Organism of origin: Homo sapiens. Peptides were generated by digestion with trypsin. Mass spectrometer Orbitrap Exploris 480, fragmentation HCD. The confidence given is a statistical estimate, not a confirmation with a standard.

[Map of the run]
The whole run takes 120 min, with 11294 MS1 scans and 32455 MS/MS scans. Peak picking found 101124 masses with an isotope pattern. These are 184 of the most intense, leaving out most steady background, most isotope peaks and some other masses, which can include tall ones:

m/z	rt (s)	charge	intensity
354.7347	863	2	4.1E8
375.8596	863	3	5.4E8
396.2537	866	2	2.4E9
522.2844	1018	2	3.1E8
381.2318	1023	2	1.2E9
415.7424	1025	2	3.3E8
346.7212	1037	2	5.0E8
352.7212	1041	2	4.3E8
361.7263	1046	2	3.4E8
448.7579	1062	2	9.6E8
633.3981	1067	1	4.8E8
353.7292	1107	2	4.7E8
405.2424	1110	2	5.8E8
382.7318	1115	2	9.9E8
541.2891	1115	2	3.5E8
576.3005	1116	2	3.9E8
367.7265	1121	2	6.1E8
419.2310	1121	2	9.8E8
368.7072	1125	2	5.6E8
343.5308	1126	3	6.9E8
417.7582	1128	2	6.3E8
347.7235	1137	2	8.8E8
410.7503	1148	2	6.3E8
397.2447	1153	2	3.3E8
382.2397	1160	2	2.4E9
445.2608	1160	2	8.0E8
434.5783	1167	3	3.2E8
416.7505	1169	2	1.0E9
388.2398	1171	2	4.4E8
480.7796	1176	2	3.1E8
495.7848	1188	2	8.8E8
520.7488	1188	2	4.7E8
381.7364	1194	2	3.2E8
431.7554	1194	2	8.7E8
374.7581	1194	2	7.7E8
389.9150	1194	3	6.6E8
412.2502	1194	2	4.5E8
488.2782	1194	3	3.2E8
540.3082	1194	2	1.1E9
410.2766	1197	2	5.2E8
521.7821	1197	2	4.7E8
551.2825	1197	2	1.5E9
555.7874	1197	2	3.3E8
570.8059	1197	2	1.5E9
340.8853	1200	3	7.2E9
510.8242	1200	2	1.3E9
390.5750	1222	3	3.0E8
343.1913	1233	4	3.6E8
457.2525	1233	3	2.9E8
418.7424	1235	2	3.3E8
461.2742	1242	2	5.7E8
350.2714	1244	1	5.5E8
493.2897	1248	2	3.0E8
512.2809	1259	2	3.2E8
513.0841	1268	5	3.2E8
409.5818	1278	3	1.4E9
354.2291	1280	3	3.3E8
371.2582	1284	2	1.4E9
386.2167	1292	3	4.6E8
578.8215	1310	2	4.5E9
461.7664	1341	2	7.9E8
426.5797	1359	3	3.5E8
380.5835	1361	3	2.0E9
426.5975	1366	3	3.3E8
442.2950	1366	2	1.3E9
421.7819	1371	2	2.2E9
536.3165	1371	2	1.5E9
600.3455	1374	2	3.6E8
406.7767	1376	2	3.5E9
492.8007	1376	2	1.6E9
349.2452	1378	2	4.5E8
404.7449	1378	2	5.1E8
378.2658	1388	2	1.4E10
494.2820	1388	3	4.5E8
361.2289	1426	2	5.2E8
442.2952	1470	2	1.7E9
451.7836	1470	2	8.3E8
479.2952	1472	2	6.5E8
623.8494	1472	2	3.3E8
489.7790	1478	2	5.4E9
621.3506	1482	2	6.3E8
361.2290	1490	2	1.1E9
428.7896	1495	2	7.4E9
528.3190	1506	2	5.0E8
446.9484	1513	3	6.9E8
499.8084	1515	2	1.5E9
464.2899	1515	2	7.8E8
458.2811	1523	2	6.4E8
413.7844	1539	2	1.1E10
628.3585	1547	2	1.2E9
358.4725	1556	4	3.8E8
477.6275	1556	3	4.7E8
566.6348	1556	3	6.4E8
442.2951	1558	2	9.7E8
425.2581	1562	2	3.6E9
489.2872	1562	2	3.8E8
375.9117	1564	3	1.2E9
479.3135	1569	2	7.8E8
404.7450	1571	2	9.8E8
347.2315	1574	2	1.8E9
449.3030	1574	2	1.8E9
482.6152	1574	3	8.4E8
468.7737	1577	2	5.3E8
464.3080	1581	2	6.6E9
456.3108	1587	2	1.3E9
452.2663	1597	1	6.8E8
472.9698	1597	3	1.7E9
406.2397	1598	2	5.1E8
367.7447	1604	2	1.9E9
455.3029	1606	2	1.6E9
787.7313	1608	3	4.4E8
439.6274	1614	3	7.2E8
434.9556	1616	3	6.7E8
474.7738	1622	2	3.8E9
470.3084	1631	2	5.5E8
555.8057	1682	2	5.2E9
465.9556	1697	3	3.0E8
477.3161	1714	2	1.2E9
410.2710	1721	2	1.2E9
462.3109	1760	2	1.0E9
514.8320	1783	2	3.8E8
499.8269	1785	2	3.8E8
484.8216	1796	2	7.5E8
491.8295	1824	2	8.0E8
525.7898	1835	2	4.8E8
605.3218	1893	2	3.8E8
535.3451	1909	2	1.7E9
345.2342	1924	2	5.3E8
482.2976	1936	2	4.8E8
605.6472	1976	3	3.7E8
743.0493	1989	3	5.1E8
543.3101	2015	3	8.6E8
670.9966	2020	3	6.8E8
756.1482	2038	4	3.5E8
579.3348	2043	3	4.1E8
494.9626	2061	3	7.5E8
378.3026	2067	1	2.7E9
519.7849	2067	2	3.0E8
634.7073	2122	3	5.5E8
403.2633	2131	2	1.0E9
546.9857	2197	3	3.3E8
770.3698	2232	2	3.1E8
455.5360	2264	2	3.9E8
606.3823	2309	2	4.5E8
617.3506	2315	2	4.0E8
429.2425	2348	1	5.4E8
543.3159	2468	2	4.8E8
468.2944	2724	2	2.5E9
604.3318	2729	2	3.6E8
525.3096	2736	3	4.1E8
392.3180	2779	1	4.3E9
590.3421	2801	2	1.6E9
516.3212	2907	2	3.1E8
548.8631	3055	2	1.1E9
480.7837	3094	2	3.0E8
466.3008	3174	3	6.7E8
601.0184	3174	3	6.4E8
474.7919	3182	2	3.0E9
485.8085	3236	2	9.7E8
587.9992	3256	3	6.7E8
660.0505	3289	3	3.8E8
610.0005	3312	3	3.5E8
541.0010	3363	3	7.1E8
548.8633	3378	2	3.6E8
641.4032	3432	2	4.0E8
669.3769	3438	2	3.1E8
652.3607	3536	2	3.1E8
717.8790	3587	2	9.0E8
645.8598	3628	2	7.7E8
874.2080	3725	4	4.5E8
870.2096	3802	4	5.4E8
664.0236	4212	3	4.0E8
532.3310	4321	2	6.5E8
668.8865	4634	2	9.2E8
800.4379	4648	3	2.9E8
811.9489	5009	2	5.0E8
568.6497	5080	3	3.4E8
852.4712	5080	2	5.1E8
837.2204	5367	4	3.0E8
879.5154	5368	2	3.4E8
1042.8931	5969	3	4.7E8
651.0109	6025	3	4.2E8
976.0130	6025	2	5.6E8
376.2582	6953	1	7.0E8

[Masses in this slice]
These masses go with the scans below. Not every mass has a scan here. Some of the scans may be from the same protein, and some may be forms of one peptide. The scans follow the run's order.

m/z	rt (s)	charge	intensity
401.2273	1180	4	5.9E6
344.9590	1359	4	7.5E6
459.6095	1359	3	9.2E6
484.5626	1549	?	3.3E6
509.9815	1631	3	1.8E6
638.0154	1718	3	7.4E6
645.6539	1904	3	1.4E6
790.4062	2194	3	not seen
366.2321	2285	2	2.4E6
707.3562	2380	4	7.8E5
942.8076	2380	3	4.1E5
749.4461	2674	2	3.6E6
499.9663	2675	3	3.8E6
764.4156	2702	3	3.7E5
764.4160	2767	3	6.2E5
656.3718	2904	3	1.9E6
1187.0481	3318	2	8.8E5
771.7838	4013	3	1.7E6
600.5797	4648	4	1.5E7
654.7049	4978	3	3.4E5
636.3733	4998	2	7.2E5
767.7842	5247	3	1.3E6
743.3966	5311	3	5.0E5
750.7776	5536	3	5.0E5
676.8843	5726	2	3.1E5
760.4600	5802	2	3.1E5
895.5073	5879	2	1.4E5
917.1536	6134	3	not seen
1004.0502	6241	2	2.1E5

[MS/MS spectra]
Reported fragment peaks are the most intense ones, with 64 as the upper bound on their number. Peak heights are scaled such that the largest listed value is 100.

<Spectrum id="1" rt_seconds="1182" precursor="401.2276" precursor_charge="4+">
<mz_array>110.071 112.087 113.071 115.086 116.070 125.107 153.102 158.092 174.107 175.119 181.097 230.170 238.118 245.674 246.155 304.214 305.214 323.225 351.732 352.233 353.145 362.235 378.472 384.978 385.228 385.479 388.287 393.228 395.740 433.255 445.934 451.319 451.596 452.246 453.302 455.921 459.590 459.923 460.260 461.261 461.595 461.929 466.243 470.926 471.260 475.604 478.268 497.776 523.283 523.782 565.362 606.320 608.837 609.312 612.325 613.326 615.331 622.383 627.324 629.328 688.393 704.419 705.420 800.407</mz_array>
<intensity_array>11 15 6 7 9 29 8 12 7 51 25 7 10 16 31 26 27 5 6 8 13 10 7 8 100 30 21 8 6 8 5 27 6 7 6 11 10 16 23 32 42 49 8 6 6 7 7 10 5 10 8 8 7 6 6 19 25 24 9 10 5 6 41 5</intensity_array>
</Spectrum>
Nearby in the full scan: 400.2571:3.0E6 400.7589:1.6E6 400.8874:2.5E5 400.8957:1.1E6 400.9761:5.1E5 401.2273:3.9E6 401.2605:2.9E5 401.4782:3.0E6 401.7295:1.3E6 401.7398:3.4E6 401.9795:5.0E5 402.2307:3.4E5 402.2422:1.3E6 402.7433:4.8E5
Ions assigned:
385.228 → parent-CH4SO 4+
175.119 → y1
246.155 → y3 3+
385.479 → parent-CH4SO 4+ isotope
305.214 → intact tag
304.214 → y2 2+
112.087 → immonium R-NH3
158.092 → y1-NH3
497.776 → y5 2+
433.255 → y4 2+
452.246 → b1
Proposed sequence: (+304.21)-M(+15.99)REEEK(+304.21)R (very likely)
Protein: Caldesmon (CALD1, Q05682)

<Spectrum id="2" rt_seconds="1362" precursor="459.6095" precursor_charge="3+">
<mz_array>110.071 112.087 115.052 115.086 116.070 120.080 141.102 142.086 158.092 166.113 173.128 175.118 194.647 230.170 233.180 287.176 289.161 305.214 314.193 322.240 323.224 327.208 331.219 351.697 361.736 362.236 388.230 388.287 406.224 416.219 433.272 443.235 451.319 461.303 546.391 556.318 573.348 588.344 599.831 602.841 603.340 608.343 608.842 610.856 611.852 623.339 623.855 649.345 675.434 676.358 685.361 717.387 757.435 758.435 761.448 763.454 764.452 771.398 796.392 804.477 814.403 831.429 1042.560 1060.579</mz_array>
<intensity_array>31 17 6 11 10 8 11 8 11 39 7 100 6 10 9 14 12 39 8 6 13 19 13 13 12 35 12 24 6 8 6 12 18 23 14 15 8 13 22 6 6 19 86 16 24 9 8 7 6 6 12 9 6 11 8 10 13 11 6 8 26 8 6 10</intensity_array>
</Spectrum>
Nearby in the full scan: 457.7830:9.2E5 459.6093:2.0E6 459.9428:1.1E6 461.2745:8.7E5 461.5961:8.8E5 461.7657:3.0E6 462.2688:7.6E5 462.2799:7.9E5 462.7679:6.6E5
Ions assigned:
175.118 → y1
305.214 → intact tag
166.113 → y2 2+
814.403 → y6-NH3
112.087 → immonium R-NH3
556.318 → y4-NH3
546.391 → b2
287.176 → y4 2+
351.697 → y5 2+
331.219 → y2
685.361 → y5-NH3
443.235 → y3-NH3
158.092 → y1-NH3
573.348 → y4
804.477 → b4
314.193 → y2-NH3
831.429 → y6
623.855 → y7-NH3 2+
416.219 → y6 2+
675.434 → b3
Proposed sequence: LK(+304.21)EEIERR (near certain)
Protein: Caldesmon (CALD1, Q05682)

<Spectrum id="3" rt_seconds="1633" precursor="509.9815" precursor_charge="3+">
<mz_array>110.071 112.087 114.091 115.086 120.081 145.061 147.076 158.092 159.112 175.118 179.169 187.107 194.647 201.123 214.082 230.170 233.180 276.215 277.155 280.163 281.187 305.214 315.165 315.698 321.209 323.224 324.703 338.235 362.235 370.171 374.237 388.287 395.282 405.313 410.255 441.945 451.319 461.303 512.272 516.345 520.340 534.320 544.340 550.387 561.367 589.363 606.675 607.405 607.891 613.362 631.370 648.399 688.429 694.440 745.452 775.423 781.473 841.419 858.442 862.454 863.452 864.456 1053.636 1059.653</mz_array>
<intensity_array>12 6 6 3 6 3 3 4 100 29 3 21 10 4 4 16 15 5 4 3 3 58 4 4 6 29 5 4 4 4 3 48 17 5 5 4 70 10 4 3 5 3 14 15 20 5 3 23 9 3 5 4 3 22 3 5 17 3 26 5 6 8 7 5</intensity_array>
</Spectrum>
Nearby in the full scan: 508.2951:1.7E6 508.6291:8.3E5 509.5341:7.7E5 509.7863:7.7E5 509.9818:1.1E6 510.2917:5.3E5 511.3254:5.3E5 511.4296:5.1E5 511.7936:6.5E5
Ions assigned:
159.112 → a2
451.319 → y1
305.214 → intact tag
607.405 → y3
694.440 → y4
187.107 → b2
781.473 → y5
550.387 → y2
648.399 → internal QK(+304.21)S
315.165 → b3
374.237 → b4 2+
Proposed sequence: SVQK(+304.21)SSGVK(+304.21) (near certain)
Protein: Caldesmon (CALD1, Q05682)

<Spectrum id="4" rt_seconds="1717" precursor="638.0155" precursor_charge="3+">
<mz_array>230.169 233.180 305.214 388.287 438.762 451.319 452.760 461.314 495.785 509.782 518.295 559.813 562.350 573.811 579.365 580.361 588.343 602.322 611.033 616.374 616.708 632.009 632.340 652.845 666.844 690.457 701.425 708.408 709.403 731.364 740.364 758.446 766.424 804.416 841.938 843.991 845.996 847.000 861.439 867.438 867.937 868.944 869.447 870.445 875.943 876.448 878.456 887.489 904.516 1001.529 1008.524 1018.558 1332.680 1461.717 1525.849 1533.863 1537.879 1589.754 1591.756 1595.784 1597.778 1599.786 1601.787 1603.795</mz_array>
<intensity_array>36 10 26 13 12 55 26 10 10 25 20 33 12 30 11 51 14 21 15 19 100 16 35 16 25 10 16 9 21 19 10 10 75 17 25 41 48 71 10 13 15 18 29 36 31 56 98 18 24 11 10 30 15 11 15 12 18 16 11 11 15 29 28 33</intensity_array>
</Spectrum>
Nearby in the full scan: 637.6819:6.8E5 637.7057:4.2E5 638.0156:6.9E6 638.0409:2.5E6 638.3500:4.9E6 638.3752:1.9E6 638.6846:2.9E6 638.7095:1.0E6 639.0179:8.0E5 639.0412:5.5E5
Ions assigned:
766.424 → y4
451.319 → y1
580.361 → y2
632.340 → parent-NH3 3+
1018.558 → b7
573.811 → b8 2+
305.214 → intact tag
452.760 → b6 2+
509.782 → b7 2+
666.844 → b10 2+
904.516 → b6
602.322 → b9 2+
709.403 → y3
731.364 → b11 2+
887.489 → b6-NH3
701.425 → b4-NH3
632.009 → parent-H2O 3+
1332.680 → b10
588.343 → b3-NH3
562.350 → y2-H2O
1461.717 → b11
1001.529 → b7-NH3
758.446 → b5-NH3
1008.524 → y6
461.314 → b1
Proposed sequence: (+304.21)-RGSIGENQGEEK(+304.21) (near certain)
Protein: a variant or close relative of Caldesmon (CALD1, Q05682)

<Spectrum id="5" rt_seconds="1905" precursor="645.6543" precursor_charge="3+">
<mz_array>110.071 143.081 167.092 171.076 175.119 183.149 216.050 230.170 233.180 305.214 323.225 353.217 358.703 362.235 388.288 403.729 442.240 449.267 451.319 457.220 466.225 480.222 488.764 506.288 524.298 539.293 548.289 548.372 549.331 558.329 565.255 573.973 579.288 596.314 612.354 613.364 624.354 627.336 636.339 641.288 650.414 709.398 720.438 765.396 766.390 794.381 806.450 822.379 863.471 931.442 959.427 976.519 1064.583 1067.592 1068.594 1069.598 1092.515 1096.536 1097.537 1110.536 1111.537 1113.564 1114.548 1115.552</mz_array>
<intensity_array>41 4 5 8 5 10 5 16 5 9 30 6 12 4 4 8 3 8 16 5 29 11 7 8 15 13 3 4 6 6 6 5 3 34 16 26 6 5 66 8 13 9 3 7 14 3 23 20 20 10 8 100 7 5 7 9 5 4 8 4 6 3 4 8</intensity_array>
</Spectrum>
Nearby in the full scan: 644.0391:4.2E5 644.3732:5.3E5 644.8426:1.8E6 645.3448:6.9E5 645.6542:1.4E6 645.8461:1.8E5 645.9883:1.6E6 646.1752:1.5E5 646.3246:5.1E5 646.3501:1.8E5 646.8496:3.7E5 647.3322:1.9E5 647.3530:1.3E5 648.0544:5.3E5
Ions assigned: no assignments
Proposed sequence: not identified

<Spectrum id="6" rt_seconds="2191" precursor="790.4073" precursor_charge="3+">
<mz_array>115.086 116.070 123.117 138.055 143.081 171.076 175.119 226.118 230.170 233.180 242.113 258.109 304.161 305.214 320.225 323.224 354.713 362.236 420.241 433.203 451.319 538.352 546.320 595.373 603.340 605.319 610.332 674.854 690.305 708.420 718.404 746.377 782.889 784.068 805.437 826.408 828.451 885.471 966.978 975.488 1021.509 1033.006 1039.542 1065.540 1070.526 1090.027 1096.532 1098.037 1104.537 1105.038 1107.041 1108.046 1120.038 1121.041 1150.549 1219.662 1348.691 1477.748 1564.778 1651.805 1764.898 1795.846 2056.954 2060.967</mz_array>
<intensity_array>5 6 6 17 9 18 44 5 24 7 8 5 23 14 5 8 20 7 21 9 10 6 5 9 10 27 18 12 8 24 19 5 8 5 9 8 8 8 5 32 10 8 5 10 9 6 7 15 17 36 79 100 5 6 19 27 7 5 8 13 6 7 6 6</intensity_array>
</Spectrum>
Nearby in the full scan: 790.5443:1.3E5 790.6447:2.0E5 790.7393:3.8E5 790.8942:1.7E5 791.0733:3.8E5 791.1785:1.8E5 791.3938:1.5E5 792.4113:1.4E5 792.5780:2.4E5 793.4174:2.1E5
Ions assigned:
175.119 → y1
975.488 → y14 2+
605.319 → b3
1219.662 → y7
304.161 → y2
420.241 → b1
1150.549 → b8
718.404 → b4
610.332 → y7 2+
305.214 → intact tag
1651.805 → y11
674.854 → y8 2+
1021.509 → b7
433.203 → y3
805.437 → b5
826.408 → y11 2+
782.889 → y10 2+
1564.778 → y10
690.305 → y5
1348.691 → y8
1764.898 → y12
966.978 → y14-NH3 2+
1477.748 → y9
Proposed sequence: (+304.21)-N(+0.98)GQISSEEPK(+304.21)QEEER (near certain)
Protein: Caldesmon (CALD1, Q05682)

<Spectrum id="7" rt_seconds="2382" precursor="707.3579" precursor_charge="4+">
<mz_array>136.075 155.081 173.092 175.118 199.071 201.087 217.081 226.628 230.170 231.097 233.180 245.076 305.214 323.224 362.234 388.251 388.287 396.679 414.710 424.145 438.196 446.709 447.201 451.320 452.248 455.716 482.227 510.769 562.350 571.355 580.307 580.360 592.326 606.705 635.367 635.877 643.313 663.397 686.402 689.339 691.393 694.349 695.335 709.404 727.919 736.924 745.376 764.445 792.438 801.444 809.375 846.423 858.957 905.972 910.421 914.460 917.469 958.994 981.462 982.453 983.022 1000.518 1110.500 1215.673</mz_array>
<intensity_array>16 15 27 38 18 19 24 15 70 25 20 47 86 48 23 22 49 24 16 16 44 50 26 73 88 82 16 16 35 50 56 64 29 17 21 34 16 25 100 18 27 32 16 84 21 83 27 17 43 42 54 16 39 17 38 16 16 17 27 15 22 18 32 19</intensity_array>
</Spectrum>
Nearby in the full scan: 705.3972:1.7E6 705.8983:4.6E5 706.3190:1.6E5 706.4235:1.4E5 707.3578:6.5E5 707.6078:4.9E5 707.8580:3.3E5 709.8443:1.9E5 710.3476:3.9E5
Ions assigned:
686.402 → y6 2+
452.248 → b1
305.214 → intact tag
709.404 → y3
736.924 → y7 2+
451.320 → y1
580.360 → y2
580.307 → b2
809.375 → b4
571.355 → y4 2+
245.076 → internal EN(+0.98)
792.438 → y8-H2O 2+
801.444 → y8 2+
858.957 → y9 2+
910.421 → b5
562.350 → y2-H2O
635.877 → y5 2+
694.349 → b3
1110.500 → b7
173.092 → internal TA
745.376 → b4-CH4SO
981.462 → b6
691.393 → y3-H2O
231.097 → internal ET
663.397 → internal TEK(+304.21)
217.081 → internal DT
727.919 → y7-H2O 2+
201.087 → internal AE
199.071 → internal DT-H2O
1000.518 → y12-H2O 2+
958.994 → y11 2+
764.445 → internal TTEK(+304.21)
846.423 → b5-CH4SO
155.081 → internal TA-H2O
Proposed sequence: (+304.21)-M(+15.99)QNDTAEN(+0.98)ETTEK(+304.21)EEK(+304.21) (near certain)
Protein: Caldesmon (CALD1, Q05682)

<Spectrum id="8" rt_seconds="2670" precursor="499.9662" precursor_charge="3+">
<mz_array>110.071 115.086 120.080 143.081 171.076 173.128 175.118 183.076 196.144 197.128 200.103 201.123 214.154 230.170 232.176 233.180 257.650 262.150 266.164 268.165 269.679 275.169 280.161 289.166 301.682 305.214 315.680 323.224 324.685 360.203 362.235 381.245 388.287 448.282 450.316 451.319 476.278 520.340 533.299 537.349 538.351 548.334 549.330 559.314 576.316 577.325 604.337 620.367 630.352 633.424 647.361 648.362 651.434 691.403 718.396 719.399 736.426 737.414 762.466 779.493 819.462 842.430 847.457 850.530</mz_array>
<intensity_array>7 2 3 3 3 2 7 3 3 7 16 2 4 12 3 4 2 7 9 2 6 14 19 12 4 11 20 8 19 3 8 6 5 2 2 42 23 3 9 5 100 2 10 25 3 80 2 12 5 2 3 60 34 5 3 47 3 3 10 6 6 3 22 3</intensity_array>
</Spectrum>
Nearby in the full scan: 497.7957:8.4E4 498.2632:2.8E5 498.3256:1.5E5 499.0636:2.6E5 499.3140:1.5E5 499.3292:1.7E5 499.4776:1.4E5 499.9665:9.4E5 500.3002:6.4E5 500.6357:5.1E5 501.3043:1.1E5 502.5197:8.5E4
Ions assigned:
538.351 → y2
577.325 → b3
648.362 → b4
719.399 → b5
451.319 → y1
651.434 → y3
559.314 → b3-H2O
476.278 → b2
847.457 → b6
200.103 → internal AQ
620.367 → a4
305.214 → intact tag
762.466 → y4-NH3
549.330 → a3
362.235 → b1
381.245 → y4-H2O 2+
779.493 → y4
819.462 → a6
269.679 → y2 2+
630.352 → b4-H2O
691.403 → a5
520.340 → y2-H2O
143.081 → internal AA
850.530 → y5
115.086 → internal AA-CO
173.128 → internal LS-CO
633.424 → y3-H2O
201.123 → internal LS
448.282 → a2
Proposed sequence: (+304.21)-GNTAAQLSK(+304.21) (near certain)
Protein: Leukocyte elastase inhibitor (SERPINB1, P30740)

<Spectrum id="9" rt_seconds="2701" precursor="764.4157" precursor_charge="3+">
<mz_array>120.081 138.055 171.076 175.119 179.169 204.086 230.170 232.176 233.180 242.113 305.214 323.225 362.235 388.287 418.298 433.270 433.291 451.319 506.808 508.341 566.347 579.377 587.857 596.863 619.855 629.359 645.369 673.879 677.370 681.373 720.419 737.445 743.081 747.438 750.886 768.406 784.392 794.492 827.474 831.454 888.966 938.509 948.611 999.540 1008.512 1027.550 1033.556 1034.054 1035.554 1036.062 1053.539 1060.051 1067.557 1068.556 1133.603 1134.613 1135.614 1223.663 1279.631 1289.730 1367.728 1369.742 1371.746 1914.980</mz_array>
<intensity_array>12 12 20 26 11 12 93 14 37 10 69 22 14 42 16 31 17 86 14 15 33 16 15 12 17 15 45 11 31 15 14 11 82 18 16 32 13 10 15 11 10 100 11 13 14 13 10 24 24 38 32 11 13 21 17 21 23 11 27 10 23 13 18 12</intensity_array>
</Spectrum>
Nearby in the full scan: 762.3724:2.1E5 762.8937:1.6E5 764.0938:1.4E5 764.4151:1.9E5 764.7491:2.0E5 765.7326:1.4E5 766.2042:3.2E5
Ions assigned:
938.509 → y6
451.319 → y1
743.081 → parent-CH4SO 3+
305.214 → intact tag
566.347 → y2
768.406 → y4
1053.539 → y7
677.370 → b6 2+
433.270 → b1
1279.631 → y9
619.855 → b5 2+
433.291 → b2 2+
681.373 → y3
506.808 → b3 2+
948.611 → b3-CH4SO
1289.730 → b6-CH4SO
Proposed sequence: (+304.21)-QK(+304.21)M(+15.99)PEDGLSDDK(+304.21) (near certain)
Protein: Caldesmon (CALD1, Q05682)

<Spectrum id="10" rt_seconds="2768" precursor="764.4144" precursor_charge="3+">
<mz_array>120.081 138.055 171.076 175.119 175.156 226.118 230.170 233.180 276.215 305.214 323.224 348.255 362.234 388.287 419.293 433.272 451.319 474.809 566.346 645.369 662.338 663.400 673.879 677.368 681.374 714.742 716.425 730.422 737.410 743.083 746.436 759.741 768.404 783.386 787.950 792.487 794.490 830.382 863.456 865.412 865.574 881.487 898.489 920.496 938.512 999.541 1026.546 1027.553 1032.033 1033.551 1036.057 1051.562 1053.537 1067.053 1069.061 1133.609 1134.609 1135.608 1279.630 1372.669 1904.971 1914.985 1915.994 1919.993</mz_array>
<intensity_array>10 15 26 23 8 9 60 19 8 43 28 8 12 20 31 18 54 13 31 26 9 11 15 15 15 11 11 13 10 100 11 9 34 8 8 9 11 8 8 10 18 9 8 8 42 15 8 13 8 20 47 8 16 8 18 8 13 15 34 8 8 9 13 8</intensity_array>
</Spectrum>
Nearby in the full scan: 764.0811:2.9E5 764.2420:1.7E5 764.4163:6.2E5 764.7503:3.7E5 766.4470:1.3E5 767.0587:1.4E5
The same precursor as scan 9. Shared peaks include scan 9's b6 2+, y1, y2, y3, y4, y6, y7 and y9.
Ions assigned:
743.083 → parent-CH4SO 3+
451.319 → y1
305.214 → intact tag
938.512 → y6
768.404 → y4
1279.630 → y9
566.346 → y2
433.272 → b1
865.574 → b2
1053.537 → y7
681.374 → y3
677.368 → b6 2+
881.487 → y5
920.496 → y6-H2O
863.456 → b10 2+
Proposed sequence: (+304.21)-QK(+304.21)M(+15.99)PEDGLSDDK(+304.21) (near certain)
Protein: Caldesmon (CALD1, Q05682)

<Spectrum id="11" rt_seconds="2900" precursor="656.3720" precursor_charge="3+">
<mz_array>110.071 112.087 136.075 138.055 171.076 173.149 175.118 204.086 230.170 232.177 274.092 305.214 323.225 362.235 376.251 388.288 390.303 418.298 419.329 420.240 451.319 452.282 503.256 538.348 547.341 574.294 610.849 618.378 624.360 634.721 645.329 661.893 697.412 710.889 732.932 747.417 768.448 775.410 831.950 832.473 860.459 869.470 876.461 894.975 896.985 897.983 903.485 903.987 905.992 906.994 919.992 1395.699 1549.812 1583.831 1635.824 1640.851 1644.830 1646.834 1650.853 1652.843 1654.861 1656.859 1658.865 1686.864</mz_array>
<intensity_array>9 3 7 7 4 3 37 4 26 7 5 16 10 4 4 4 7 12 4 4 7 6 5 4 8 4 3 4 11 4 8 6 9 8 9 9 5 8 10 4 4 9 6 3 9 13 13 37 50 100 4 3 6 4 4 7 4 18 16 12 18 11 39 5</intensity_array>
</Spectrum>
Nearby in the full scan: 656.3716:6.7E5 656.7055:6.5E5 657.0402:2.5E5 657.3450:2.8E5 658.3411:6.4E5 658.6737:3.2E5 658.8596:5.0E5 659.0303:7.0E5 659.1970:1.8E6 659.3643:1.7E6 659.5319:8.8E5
Ions assigned:
175.118 → y1
305.214 → intact tag
418.298 → b1
697.412 → b7 2+
732.932 → b8 2+
747.417 → b4
775.410 → y11 2+
645.329 → y6
547.341 → b2
710.889 → y10 2+
390.303 → a1
1549.812 → y11
661.893 → b6 2+
768.448 → b9 2+
503.256 → y4
618.378 → b3
832.473 → b10 2+
574.294 → y5
610.849 → y8 2+
112.087 → immonium R-NH3
Proposed sequence: (+304.21)-IEAEE(+14.02)K(+304.21)AAAQER (very likely)
Protein: Caldesmon (CALD1, Q05682)

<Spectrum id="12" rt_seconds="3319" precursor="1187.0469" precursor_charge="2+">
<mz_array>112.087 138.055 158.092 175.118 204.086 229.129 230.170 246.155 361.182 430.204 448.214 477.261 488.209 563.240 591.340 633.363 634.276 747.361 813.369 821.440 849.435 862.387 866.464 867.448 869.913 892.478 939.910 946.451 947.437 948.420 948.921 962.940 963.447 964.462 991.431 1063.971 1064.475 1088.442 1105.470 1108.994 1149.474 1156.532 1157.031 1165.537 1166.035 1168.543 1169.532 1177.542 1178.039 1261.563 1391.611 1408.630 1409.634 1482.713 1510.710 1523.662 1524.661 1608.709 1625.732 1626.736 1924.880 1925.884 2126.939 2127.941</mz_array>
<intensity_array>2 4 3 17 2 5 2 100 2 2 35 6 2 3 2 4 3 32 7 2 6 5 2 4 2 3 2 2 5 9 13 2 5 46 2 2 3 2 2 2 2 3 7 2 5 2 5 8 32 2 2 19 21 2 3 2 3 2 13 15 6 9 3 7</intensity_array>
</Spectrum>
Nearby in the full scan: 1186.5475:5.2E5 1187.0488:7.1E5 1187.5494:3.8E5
Ions assigned:
246.155 → y2
964.462 → b6
448.214 → y4
747.361 → y7
1178.039 → parent-NH3 2+
1409.634 → y13 isotope
1408.630 → y13
175.118 → y1
1626.736 → b12 isotope
948.921 → y17 2+ isotope
1625.732 → b12
1925.884 → b15 isotope
948.420 → y17 2+
1177.542 → parent-H2O 2+
2127.941 → b17 isotope
813.369 → b12 2+
849.435 → b5
477.261 → b2
1924.880 → b15
862.387 → y8
947.437 → b6-NH3
963.447 → b15 2+ isotope
229.129 → y2-NH3
633.363 → b3
1064.475 → b17 2+ isotope
563.240 → y5
1510.710 → b11
1524.661 → y14 isotope
158.092 → y1-NH3
2126.939 → b17
634.276 → y6
821.440 → a5
361.182 → y3
939.910 → y17-NH3 2+
488.209 → internal DRSE
1168.543 → b8
1523.662 → y14
991.431 → y9
962.940 → b15 2+
112.087 → immonium R-NH3
1261.563 → y12
1608.709 → b12-NH3
869.913 → b13 2+
1391.611 → y13-NH3
1482.713 → a11
430.204 → y4-H2O
1063.971 → b17 2+
1105.470 → y10
1088.442 → y10-NH3
946.451 → b6-H2O
Proposed sequence: (+304.21)-GDRSEDFGVNEDLADSDAR isolated at M+1 (near certain)
Protein: Annexin A1 (ANXA1, P04083)

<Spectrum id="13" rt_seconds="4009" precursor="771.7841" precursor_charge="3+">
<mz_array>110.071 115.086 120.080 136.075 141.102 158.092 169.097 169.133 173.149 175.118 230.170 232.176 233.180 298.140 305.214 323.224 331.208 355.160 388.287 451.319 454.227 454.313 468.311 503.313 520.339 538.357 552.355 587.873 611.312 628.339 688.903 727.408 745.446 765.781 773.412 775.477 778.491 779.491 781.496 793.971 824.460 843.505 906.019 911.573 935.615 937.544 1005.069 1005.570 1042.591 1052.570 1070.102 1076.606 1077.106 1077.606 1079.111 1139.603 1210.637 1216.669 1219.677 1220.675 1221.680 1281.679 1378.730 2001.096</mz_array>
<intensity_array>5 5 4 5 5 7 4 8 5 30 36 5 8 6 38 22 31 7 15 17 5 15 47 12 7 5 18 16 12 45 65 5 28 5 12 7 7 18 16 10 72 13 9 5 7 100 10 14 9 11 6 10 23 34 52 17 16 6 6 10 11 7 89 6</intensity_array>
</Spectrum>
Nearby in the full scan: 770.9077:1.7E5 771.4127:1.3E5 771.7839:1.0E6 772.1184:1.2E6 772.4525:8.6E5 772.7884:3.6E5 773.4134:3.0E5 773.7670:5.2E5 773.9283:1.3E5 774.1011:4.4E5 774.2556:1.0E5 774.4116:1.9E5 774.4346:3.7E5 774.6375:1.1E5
Ions assigned:
937.544 → y9
1378.730 → y14
824.460 → y8
688.903 → b8 2+
468.311 → b3 2+
628.339 → y6
305.214 → intact tag
331.208 → y3
175.118 → y1
745.446 → b9 2+
552.355 → b5 2+
1139.603 → y11
1210.637 → y12
587.873 → b6 2+
843.505 → b11 2+
611.312 → y6-NH3
503.313 → b2
1052.570 → y10
793.971 → b10 2+
906.019 → y15 2+
158.092 → y1-NH3
1281.679 → y13
355.160 → internal PAEG
935.615 → b3
298.140 → internal PAE
454.227 → internal PAEGV
765.781 → parent-H2O 3+
141.102 → internal PA-CO
727.408 → y7
169.097 → internal PA
Proposed sequence: (+304.21)-PTK(+304.21)PAASDLPVPAEGVR (near certain)
Protein: Caldesmon (CALD1, Q05682)

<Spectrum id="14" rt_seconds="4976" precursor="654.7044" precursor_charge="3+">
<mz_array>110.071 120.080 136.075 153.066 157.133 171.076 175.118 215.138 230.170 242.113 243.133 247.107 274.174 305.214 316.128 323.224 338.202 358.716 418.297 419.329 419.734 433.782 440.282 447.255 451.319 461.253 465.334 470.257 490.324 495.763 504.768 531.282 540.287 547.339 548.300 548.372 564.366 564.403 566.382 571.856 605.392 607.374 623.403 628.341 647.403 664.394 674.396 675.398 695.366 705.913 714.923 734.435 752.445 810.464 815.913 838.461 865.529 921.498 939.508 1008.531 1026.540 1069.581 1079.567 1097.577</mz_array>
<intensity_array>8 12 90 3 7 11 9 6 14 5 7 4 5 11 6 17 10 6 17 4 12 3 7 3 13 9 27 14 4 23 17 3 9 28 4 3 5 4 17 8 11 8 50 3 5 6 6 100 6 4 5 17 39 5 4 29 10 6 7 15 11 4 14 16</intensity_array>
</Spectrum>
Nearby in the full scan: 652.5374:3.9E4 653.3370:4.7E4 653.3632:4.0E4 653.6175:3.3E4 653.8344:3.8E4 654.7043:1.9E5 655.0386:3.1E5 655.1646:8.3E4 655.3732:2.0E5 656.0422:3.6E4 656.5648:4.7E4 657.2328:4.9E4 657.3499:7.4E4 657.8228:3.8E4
Ions assigned: no assignments
Proposed sequence: none found

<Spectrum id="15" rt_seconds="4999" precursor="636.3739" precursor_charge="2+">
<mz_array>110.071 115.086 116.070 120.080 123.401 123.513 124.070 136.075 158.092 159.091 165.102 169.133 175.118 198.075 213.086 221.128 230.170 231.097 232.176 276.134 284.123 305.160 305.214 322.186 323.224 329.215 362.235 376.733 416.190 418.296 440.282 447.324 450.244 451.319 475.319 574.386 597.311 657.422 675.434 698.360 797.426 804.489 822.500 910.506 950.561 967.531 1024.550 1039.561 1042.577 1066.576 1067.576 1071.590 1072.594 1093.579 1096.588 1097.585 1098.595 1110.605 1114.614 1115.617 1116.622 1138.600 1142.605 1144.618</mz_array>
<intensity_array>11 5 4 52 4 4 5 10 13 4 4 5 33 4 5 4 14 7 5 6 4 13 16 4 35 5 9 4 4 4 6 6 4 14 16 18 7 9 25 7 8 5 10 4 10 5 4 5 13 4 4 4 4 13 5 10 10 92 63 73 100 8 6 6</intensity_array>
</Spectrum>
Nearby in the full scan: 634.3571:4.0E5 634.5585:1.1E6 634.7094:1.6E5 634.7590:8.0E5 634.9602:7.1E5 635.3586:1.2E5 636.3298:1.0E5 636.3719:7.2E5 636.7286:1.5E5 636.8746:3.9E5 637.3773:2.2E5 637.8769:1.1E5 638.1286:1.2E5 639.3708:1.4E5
Ions assigned:
120.080 → immonium F
175.118 → y1
675.434 → b4
574.386 → b3
305.214 → intact tag
475.319 → b2
158.092 → y1-NH3
305.160 → y2-NH3
822.500 → b5
950.561 → b6
362.235 → b1
657.422 → b4-H2O
797.426 → y6
698.360 → y5
597.311 → y4
447.324 → a2
804.489 → b5-H2O
322.186 → y2
450.244 → y3
910.506 → y7
Proposed sequence: (+304.21)-GIVTFQFR (near certain)
Protein: Alpha-1,3-mannosyl-glycoprotein 2-beta-N-acetylglucosaminyltransferase (MGAT1, P26572)

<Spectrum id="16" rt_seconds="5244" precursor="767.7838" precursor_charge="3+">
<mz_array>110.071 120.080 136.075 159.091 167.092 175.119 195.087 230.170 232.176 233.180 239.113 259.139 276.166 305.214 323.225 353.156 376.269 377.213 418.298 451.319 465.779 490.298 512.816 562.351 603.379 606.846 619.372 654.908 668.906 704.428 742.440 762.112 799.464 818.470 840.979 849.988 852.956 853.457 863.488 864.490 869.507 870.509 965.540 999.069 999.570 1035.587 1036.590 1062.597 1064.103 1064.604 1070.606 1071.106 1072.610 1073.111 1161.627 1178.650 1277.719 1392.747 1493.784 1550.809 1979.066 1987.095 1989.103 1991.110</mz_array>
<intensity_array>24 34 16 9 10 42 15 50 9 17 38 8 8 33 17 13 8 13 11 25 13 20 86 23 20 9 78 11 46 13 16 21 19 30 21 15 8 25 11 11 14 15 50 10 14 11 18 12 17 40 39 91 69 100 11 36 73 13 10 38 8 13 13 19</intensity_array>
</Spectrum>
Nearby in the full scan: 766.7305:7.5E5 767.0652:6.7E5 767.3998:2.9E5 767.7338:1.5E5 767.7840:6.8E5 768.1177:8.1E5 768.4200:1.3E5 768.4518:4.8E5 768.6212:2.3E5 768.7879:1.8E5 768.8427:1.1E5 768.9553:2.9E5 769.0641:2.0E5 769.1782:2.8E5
Ions assigned: no assignments
Proposed sequence: unknown

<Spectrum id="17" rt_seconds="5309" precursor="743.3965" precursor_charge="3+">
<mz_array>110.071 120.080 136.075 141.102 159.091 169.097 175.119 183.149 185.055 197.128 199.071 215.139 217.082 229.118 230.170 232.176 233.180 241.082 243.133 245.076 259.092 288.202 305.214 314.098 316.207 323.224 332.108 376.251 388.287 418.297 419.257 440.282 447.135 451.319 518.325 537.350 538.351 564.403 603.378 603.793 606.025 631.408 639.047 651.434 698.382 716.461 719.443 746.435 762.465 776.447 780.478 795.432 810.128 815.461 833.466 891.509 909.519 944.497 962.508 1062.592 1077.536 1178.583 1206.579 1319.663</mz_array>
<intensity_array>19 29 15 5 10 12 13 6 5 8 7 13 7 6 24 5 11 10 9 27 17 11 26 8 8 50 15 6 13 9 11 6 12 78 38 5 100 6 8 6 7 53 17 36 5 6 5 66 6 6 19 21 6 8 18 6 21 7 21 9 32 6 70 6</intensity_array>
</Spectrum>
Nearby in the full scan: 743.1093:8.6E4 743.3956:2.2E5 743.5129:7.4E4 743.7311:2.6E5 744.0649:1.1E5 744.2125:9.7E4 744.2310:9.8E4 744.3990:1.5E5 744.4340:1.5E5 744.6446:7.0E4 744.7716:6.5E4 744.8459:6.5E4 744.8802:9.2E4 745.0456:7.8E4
Ions assigned:
538.351 → y2
451.319 → y1
1206.579 → b8
746.435 → b4
631.408 → b3
518.325 → b2
651.434 → y3
1077.536 → b7
245.076 → internal ED
305.214 → intact tag
909.519 → y5
962.508 → b6
780.478 → y4
833.466 → b5
259.092 → internal EE
332.108 → internal DSE
215.139 → internal EI-CO
447.135 → internal DSED
419.257 → b1
241.082 → internal EE-H2O
243.133 → internal EI
815.461 → b5-H2O
314.098 → internal DSE-H2O
217.082 → internal SE
199.071 → internal SE-H2O
944.497 → b6-H2O
1178.583 → a8
891.509 → y5-H2O
1319.663 → b9
229.118 → internal LD
762.465 → y4-H2O
Proposed sequence: (+304.21)-NVLDSEDEIEELSK(+304.21) (near certain)
Protein: Chitinase domain-containing protein 1 (CHID1, Q9BWS9)

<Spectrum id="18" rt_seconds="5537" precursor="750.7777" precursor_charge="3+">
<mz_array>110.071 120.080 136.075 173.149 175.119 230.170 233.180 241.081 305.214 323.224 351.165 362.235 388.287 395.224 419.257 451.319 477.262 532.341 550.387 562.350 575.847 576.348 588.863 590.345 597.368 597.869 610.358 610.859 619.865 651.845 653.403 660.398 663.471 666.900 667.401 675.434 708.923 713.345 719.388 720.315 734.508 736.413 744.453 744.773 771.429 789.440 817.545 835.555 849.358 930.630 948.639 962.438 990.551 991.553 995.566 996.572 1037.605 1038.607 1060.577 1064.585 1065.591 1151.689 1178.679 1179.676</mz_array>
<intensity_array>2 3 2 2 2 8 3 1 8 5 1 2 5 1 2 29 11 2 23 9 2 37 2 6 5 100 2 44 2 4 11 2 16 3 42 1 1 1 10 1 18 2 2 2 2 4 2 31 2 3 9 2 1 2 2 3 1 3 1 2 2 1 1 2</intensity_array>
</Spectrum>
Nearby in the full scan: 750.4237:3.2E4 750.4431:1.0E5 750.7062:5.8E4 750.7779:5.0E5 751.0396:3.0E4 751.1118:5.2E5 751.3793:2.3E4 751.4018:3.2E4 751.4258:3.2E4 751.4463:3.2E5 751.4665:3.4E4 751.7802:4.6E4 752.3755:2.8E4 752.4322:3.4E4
Ions assigned:
576.348 → b5 2+
835.555 → y5
451.319 → y1
550.387 → y2
734.508 → y4
663.471 → y3
477.262 → b2
719.388 → b4
948.639 → y6
562.350 → a3
305.214 → intact tag
590.345 → b3
651.845 → b6 2+
930.630 → y6-H2O
362.235 → b1
744.773 → parent-H2O 3+
817.545 → y5-H2O
1151.689 → b5
675.434 → internal IEK(+304.21)
713.345 → internal EK(+304.21)C(+47.98)
Proposed sequence: (+304.21)-GDIEK(+304.21)C(+47.98)LTAIVK(+304.21) (very likely)
Protein: Annexin A1 (ANXA1, P04083)

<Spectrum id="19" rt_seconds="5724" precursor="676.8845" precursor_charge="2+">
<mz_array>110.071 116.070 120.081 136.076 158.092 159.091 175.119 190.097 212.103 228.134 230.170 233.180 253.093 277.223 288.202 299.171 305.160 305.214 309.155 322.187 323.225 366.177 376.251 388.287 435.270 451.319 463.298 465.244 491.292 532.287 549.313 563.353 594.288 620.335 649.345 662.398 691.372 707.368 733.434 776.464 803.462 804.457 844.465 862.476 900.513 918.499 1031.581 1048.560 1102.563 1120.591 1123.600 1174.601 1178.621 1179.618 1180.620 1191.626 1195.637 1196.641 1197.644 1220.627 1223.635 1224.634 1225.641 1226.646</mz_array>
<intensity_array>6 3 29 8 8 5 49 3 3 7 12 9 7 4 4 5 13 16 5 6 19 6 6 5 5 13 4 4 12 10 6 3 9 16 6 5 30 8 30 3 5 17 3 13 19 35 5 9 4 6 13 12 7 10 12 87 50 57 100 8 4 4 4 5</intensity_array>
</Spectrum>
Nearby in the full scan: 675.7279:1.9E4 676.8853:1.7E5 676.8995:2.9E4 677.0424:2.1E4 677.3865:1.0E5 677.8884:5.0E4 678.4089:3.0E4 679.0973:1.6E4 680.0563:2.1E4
Ions assigned:
175.119 → y1
918.499 → b5
733.434 → y6
691.372 → b3
120.081 → immonium F
804.457 → b4
305.214 → intact tag
620.335 → b2
305.160 → y2-NH3
862.476 → y7
491.292 → b1
532.287 → y4-NH3
158.092 → y1-NH3
322.187 → y2
549.313 → y4
159.091 → immonium W
1031.581 → b6
662.398 → y5
299.171 → internal AIN
435.270 → y3
463.298 → a1
776.464 → a4
844.465 → y7-H2O
Proposed sequence: (+304.21)-WEAINIFR (near certain)
Protein: Prolyl endopeptidase FAP (FAP, Q12884)

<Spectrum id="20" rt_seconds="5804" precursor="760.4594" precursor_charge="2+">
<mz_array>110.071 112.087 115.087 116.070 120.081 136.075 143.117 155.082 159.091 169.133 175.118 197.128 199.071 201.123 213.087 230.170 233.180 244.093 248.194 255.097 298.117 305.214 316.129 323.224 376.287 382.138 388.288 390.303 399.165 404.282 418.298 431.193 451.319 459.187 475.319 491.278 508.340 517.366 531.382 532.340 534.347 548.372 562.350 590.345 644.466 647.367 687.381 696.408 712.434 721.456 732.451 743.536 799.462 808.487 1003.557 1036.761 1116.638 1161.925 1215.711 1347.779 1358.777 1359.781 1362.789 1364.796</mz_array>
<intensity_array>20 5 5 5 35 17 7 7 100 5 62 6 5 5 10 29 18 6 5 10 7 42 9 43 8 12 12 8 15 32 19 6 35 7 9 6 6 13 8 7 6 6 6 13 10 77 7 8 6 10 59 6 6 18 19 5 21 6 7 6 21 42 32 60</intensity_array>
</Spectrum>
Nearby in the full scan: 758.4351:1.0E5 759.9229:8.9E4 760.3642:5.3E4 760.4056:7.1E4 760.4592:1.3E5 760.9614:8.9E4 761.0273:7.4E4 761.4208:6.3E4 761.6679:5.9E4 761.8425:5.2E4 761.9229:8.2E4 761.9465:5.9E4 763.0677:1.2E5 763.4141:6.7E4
Ions assigned:
175.118 → y1
305.214 → intact tag
120.081 → immonium F
404.282 → b1
1116.638 → y10
1003.557 → y9
808.487 → b5
517.366 → b2
721.456 → b4
376.287 → a1
799.462 → y7
712.434 → y6
112.087 → immonium R-NH3
Proposed sequence: (+304.21)-VLGFSPVIIDR (likely)
Protein: Isoform 2 of Caspase recruitment domain-containing protein 19 (CARD19, Q96LW7-2), if the peptide is right

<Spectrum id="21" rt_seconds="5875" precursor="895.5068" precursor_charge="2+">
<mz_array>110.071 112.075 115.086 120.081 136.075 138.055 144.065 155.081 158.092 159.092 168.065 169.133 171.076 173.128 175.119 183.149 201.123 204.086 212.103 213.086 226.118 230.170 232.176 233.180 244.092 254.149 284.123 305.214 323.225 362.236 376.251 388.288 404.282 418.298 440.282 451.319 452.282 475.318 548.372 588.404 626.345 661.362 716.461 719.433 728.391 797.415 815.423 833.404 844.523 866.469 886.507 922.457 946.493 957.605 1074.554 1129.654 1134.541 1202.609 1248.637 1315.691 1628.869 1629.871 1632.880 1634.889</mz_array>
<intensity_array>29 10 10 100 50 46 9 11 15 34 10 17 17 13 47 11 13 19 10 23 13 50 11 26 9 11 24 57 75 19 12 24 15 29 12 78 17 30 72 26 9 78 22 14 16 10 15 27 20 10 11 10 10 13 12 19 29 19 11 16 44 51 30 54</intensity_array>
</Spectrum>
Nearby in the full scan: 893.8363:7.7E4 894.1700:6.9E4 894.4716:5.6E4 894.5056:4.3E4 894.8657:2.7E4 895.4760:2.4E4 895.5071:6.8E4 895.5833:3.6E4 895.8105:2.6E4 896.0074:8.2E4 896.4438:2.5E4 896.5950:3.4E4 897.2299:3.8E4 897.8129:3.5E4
Ions assigned:
661.362 → y6
305.214 → intact tag
175.119 → y1
475.318 → b2
833.404 → y8
588.404 → b3
716.461 → b4
844.523 → b5
362.236 → b1
1202.609 → y11
1129.654 → b8
1315.691 → y12
158.092 → y1-NH3
957.605 → b6
1074.554 → y10
886.507 → parent-H2O 2+
946.493 → y9
244.092 → internal GDA
Proposed sequence: (+304.21)-GLLQQIGDALSSQR (near certain)
Protein: Alpha-1,3-mannosyl-glycoprotein 2-beta-N-acetylglucosaminyltransferase (MGAT1, P26572)

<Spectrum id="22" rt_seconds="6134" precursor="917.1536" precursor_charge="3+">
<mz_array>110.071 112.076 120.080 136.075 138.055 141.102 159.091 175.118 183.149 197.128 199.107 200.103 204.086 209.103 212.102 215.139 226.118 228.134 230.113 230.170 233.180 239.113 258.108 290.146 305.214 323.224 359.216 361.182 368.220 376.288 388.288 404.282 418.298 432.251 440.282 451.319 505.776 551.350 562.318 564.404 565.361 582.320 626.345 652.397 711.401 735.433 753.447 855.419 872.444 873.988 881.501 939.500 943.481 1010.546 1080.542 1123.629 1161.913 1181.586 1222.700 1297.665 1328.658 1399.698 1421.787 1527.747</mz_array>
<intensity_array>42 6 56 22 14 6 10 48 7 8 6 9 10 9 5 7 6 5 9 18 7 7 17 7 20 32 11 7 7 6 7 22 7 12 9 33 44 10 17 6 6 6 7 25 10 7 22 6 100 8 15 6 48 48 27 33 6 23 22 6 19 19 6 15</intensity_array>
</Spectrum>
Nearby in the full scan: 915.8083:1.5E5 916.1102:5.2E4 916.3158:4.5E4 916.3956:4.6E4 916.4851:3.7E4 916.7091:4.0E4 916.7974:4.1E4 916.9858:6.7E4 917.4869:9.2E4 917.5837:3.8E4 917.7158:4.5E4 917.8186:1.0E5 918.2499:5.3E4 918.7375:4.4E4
Ions assigned:
872.444 → y8
120.080 → immonium F
943.481 → y9
1010.546 → b6
175.118 → y1
110.071 → immonium H
1123.629 → b7
1080.542 → y10
652.397 → b3
1181.586 → y11
1222.700 → b8
753.447 → b4
404.282 → b1
305.214 → intact tag
1399.698 → y13
1328.658 → y12
258.108 → internal QE
1527.747 → y14
881.501 → b5
551.350 → b2
209.103 → internal HA
230.113 → internal TQ
200.103 → internal QA
197.128 → internal TL-H2O
215.139 → internal TL
290.146 → y2
735.433 → b4-H2O
239.113 → internal TH
361.182 → y3
939.500 → b14 2+
376.288 → a1
1421.787 → b10
855.419 → y8-NH3
228.134 → internal VQ
212.102 → internal TQ-H2O
Proposed sequence: (+304.21)-VFTTQELVQAFTHAPATLEADR (near certain)
Protein: Activator of 90 kDa heat shock protein ATPase homolog 1 (AHSA1, O95433)

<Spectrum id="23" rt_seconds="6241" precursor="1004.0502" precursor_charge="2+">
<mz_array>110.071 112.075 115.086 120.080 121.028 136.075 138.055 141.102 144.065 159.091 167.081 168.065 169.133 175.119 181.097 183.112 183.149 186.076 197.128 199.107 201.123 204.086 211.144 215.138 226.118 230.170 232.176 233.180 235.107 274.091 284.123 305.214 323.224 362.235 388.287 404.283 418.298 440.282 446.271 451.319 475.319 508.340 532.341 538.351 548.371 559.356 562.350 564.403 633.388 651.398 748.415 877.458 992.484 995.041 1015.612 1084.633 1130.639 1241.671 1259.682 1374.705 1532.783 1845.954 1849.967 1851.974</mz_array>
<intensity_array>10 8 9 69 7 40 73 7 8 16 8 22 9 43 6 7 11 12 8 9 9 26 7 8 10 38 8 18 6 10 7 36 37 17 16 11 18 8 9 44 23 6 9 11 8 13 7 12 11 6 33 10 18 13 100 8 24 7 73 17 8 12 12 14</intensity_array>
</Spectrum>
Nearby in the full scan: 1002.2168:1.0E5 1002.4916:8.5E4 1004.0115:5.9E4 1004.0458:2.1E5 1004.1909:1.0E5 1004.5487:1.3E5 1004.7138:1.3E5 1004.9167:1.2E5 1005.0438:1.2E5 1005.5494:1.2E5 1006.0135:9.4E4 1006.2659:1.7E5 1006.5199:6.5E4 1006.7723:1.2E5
Ions assigned:
1015.612 → y9
1259.682 → y11
175.119 → y1
305.214 → intact tag
748.415 → b5
1130.639 → y10
475.319 → b2
992.484 → b7
1374.705 → y12
362.235 → b1
995.041 → parent-H2O 2+
559.356 → y5
633.388 → b4
877.458 → b6
446.271 → y4
532.341 → b3
1532.783 → y14
1241.671 → y11-H2O
Proposed sequence: (+304.21)-GLGTDEDTLIEILASR (near certain)
Protein: Annexin A1 (ANXA1, P04083)

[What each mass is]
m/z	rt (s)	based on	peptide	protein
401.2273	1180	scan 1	(+304.21)-M(+15.99)REEEK(+304.21)R	CALD1
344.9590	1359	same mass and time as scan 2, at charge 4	LK(+304.21)EEIERR	CALD1
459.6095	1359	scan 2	LK(+304.21)EEIERR	CALD1
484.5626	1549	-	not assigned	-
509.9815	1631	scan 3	SVQK(+304.21)SSGVK(+304.21)	CALD1
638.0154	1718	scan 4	(+304.21)-RGSIGENQGEEK(+304.21)	a variant or close relative of CALD1
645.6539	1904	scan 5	not assigned	-
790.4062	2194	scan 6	(+304.21)-N(+0.98)GQISSEEPK(+304.21)QEEER	CALD1
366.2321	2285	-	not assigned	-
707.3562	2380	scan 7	(+304.21)-M(+15.99)QNDTAEN(+0.98)ETTEK(+304.21)EEK(+304.21)	CALD1
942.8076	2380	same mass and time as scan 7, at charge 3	(+304.21)-M(+15.99)QNDTAEN(+0.98)ETTEK(+304.21)EEK(+304.21)	CALD1
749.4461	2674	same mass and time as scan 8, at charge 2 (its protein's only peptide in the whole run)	(+304.21)-GNTAAQLSK(+304.21)	SERPINB1 (rests on one peptide)
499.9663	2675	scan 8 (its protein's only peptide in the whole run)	(+304.21)-GNTAAQLSK(+304.21)	SERPINB1 (rests on one peptide)
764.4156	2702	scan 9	(+304.21)-QK(+304.21)M(+15.99)PEDGLSDDK(+304.21)	CALD1
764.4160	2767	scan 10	(+304.21)-QK(+304.21)M(+15.99)PEDGLSDDK(+304.21)	CALD1
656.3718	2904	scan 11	(+304.21)-IEAEE(+14.02)K(+304.21)AAAQER	CALD1
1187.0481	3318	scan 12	(+304.21)-GDRSEDFGVNEDLADSDAR isolated at M+1	ANXA1
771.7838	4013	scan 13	(+304.21)-PTK(+304.21)PAASDLPVPAEGVR	CALD1
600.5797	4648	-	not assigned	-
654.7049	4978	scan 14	not assigned	-
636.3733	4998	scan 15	(+304.21)-GIVTFQFR	MGAT1
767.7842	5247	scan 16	not assigned	-
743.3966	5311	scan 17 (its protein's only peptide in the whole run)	(+304.21)-NVLDSEDEIEELSK(+304.21)	CHID1 (rests on one peptide)
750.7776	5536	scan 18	(+304.21)-GDIEK(+304.21)C(+47.98)LTAIVK(+304.21)	ANXA1
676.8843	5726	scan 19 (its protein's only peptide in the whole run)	(+304.21)-WEAINIFR	FAP (rests on one peptide)
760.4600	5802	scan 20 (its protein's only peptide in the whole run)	(+304.21)-VLGFSPVIIDR (uncertain)	CARD19, if the peptide is right (rests on one peptide)
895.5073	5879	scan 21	(+304.21)-GLLQQIGDALSSQR	MGAT1
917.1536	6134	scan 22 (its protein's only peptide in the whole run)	(+304.21)-VFTTQELVQAFTHAPATLEADR	AHSA1 (rests on one peptide)
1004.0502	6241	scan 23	(+304.21)-GLGTDEDTLIEILASR	ANXA1

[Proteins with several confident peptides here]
- Scans 1, 2, 3, 4, 6, 7, 9, 10, 11 and 13: 9 peptides of Caldesmon (CALD1, Q05682) or of its close relatives.
- Scans 12, 18 and 23: 3 peptides of Annexin A1 (ANXA1, P04083). These scans cover residues 129-144, 186-204 and 258-269 of its 346 residues.
- Scans 15 and 21: 2 peptides of Alpha-1,3-mannosyl-glycoprotein 2-beta-N-acetylglucosaminyltransferase (MGAT1, P26572). These scans cover residues 70-83 and 418-425 of its 445 residues.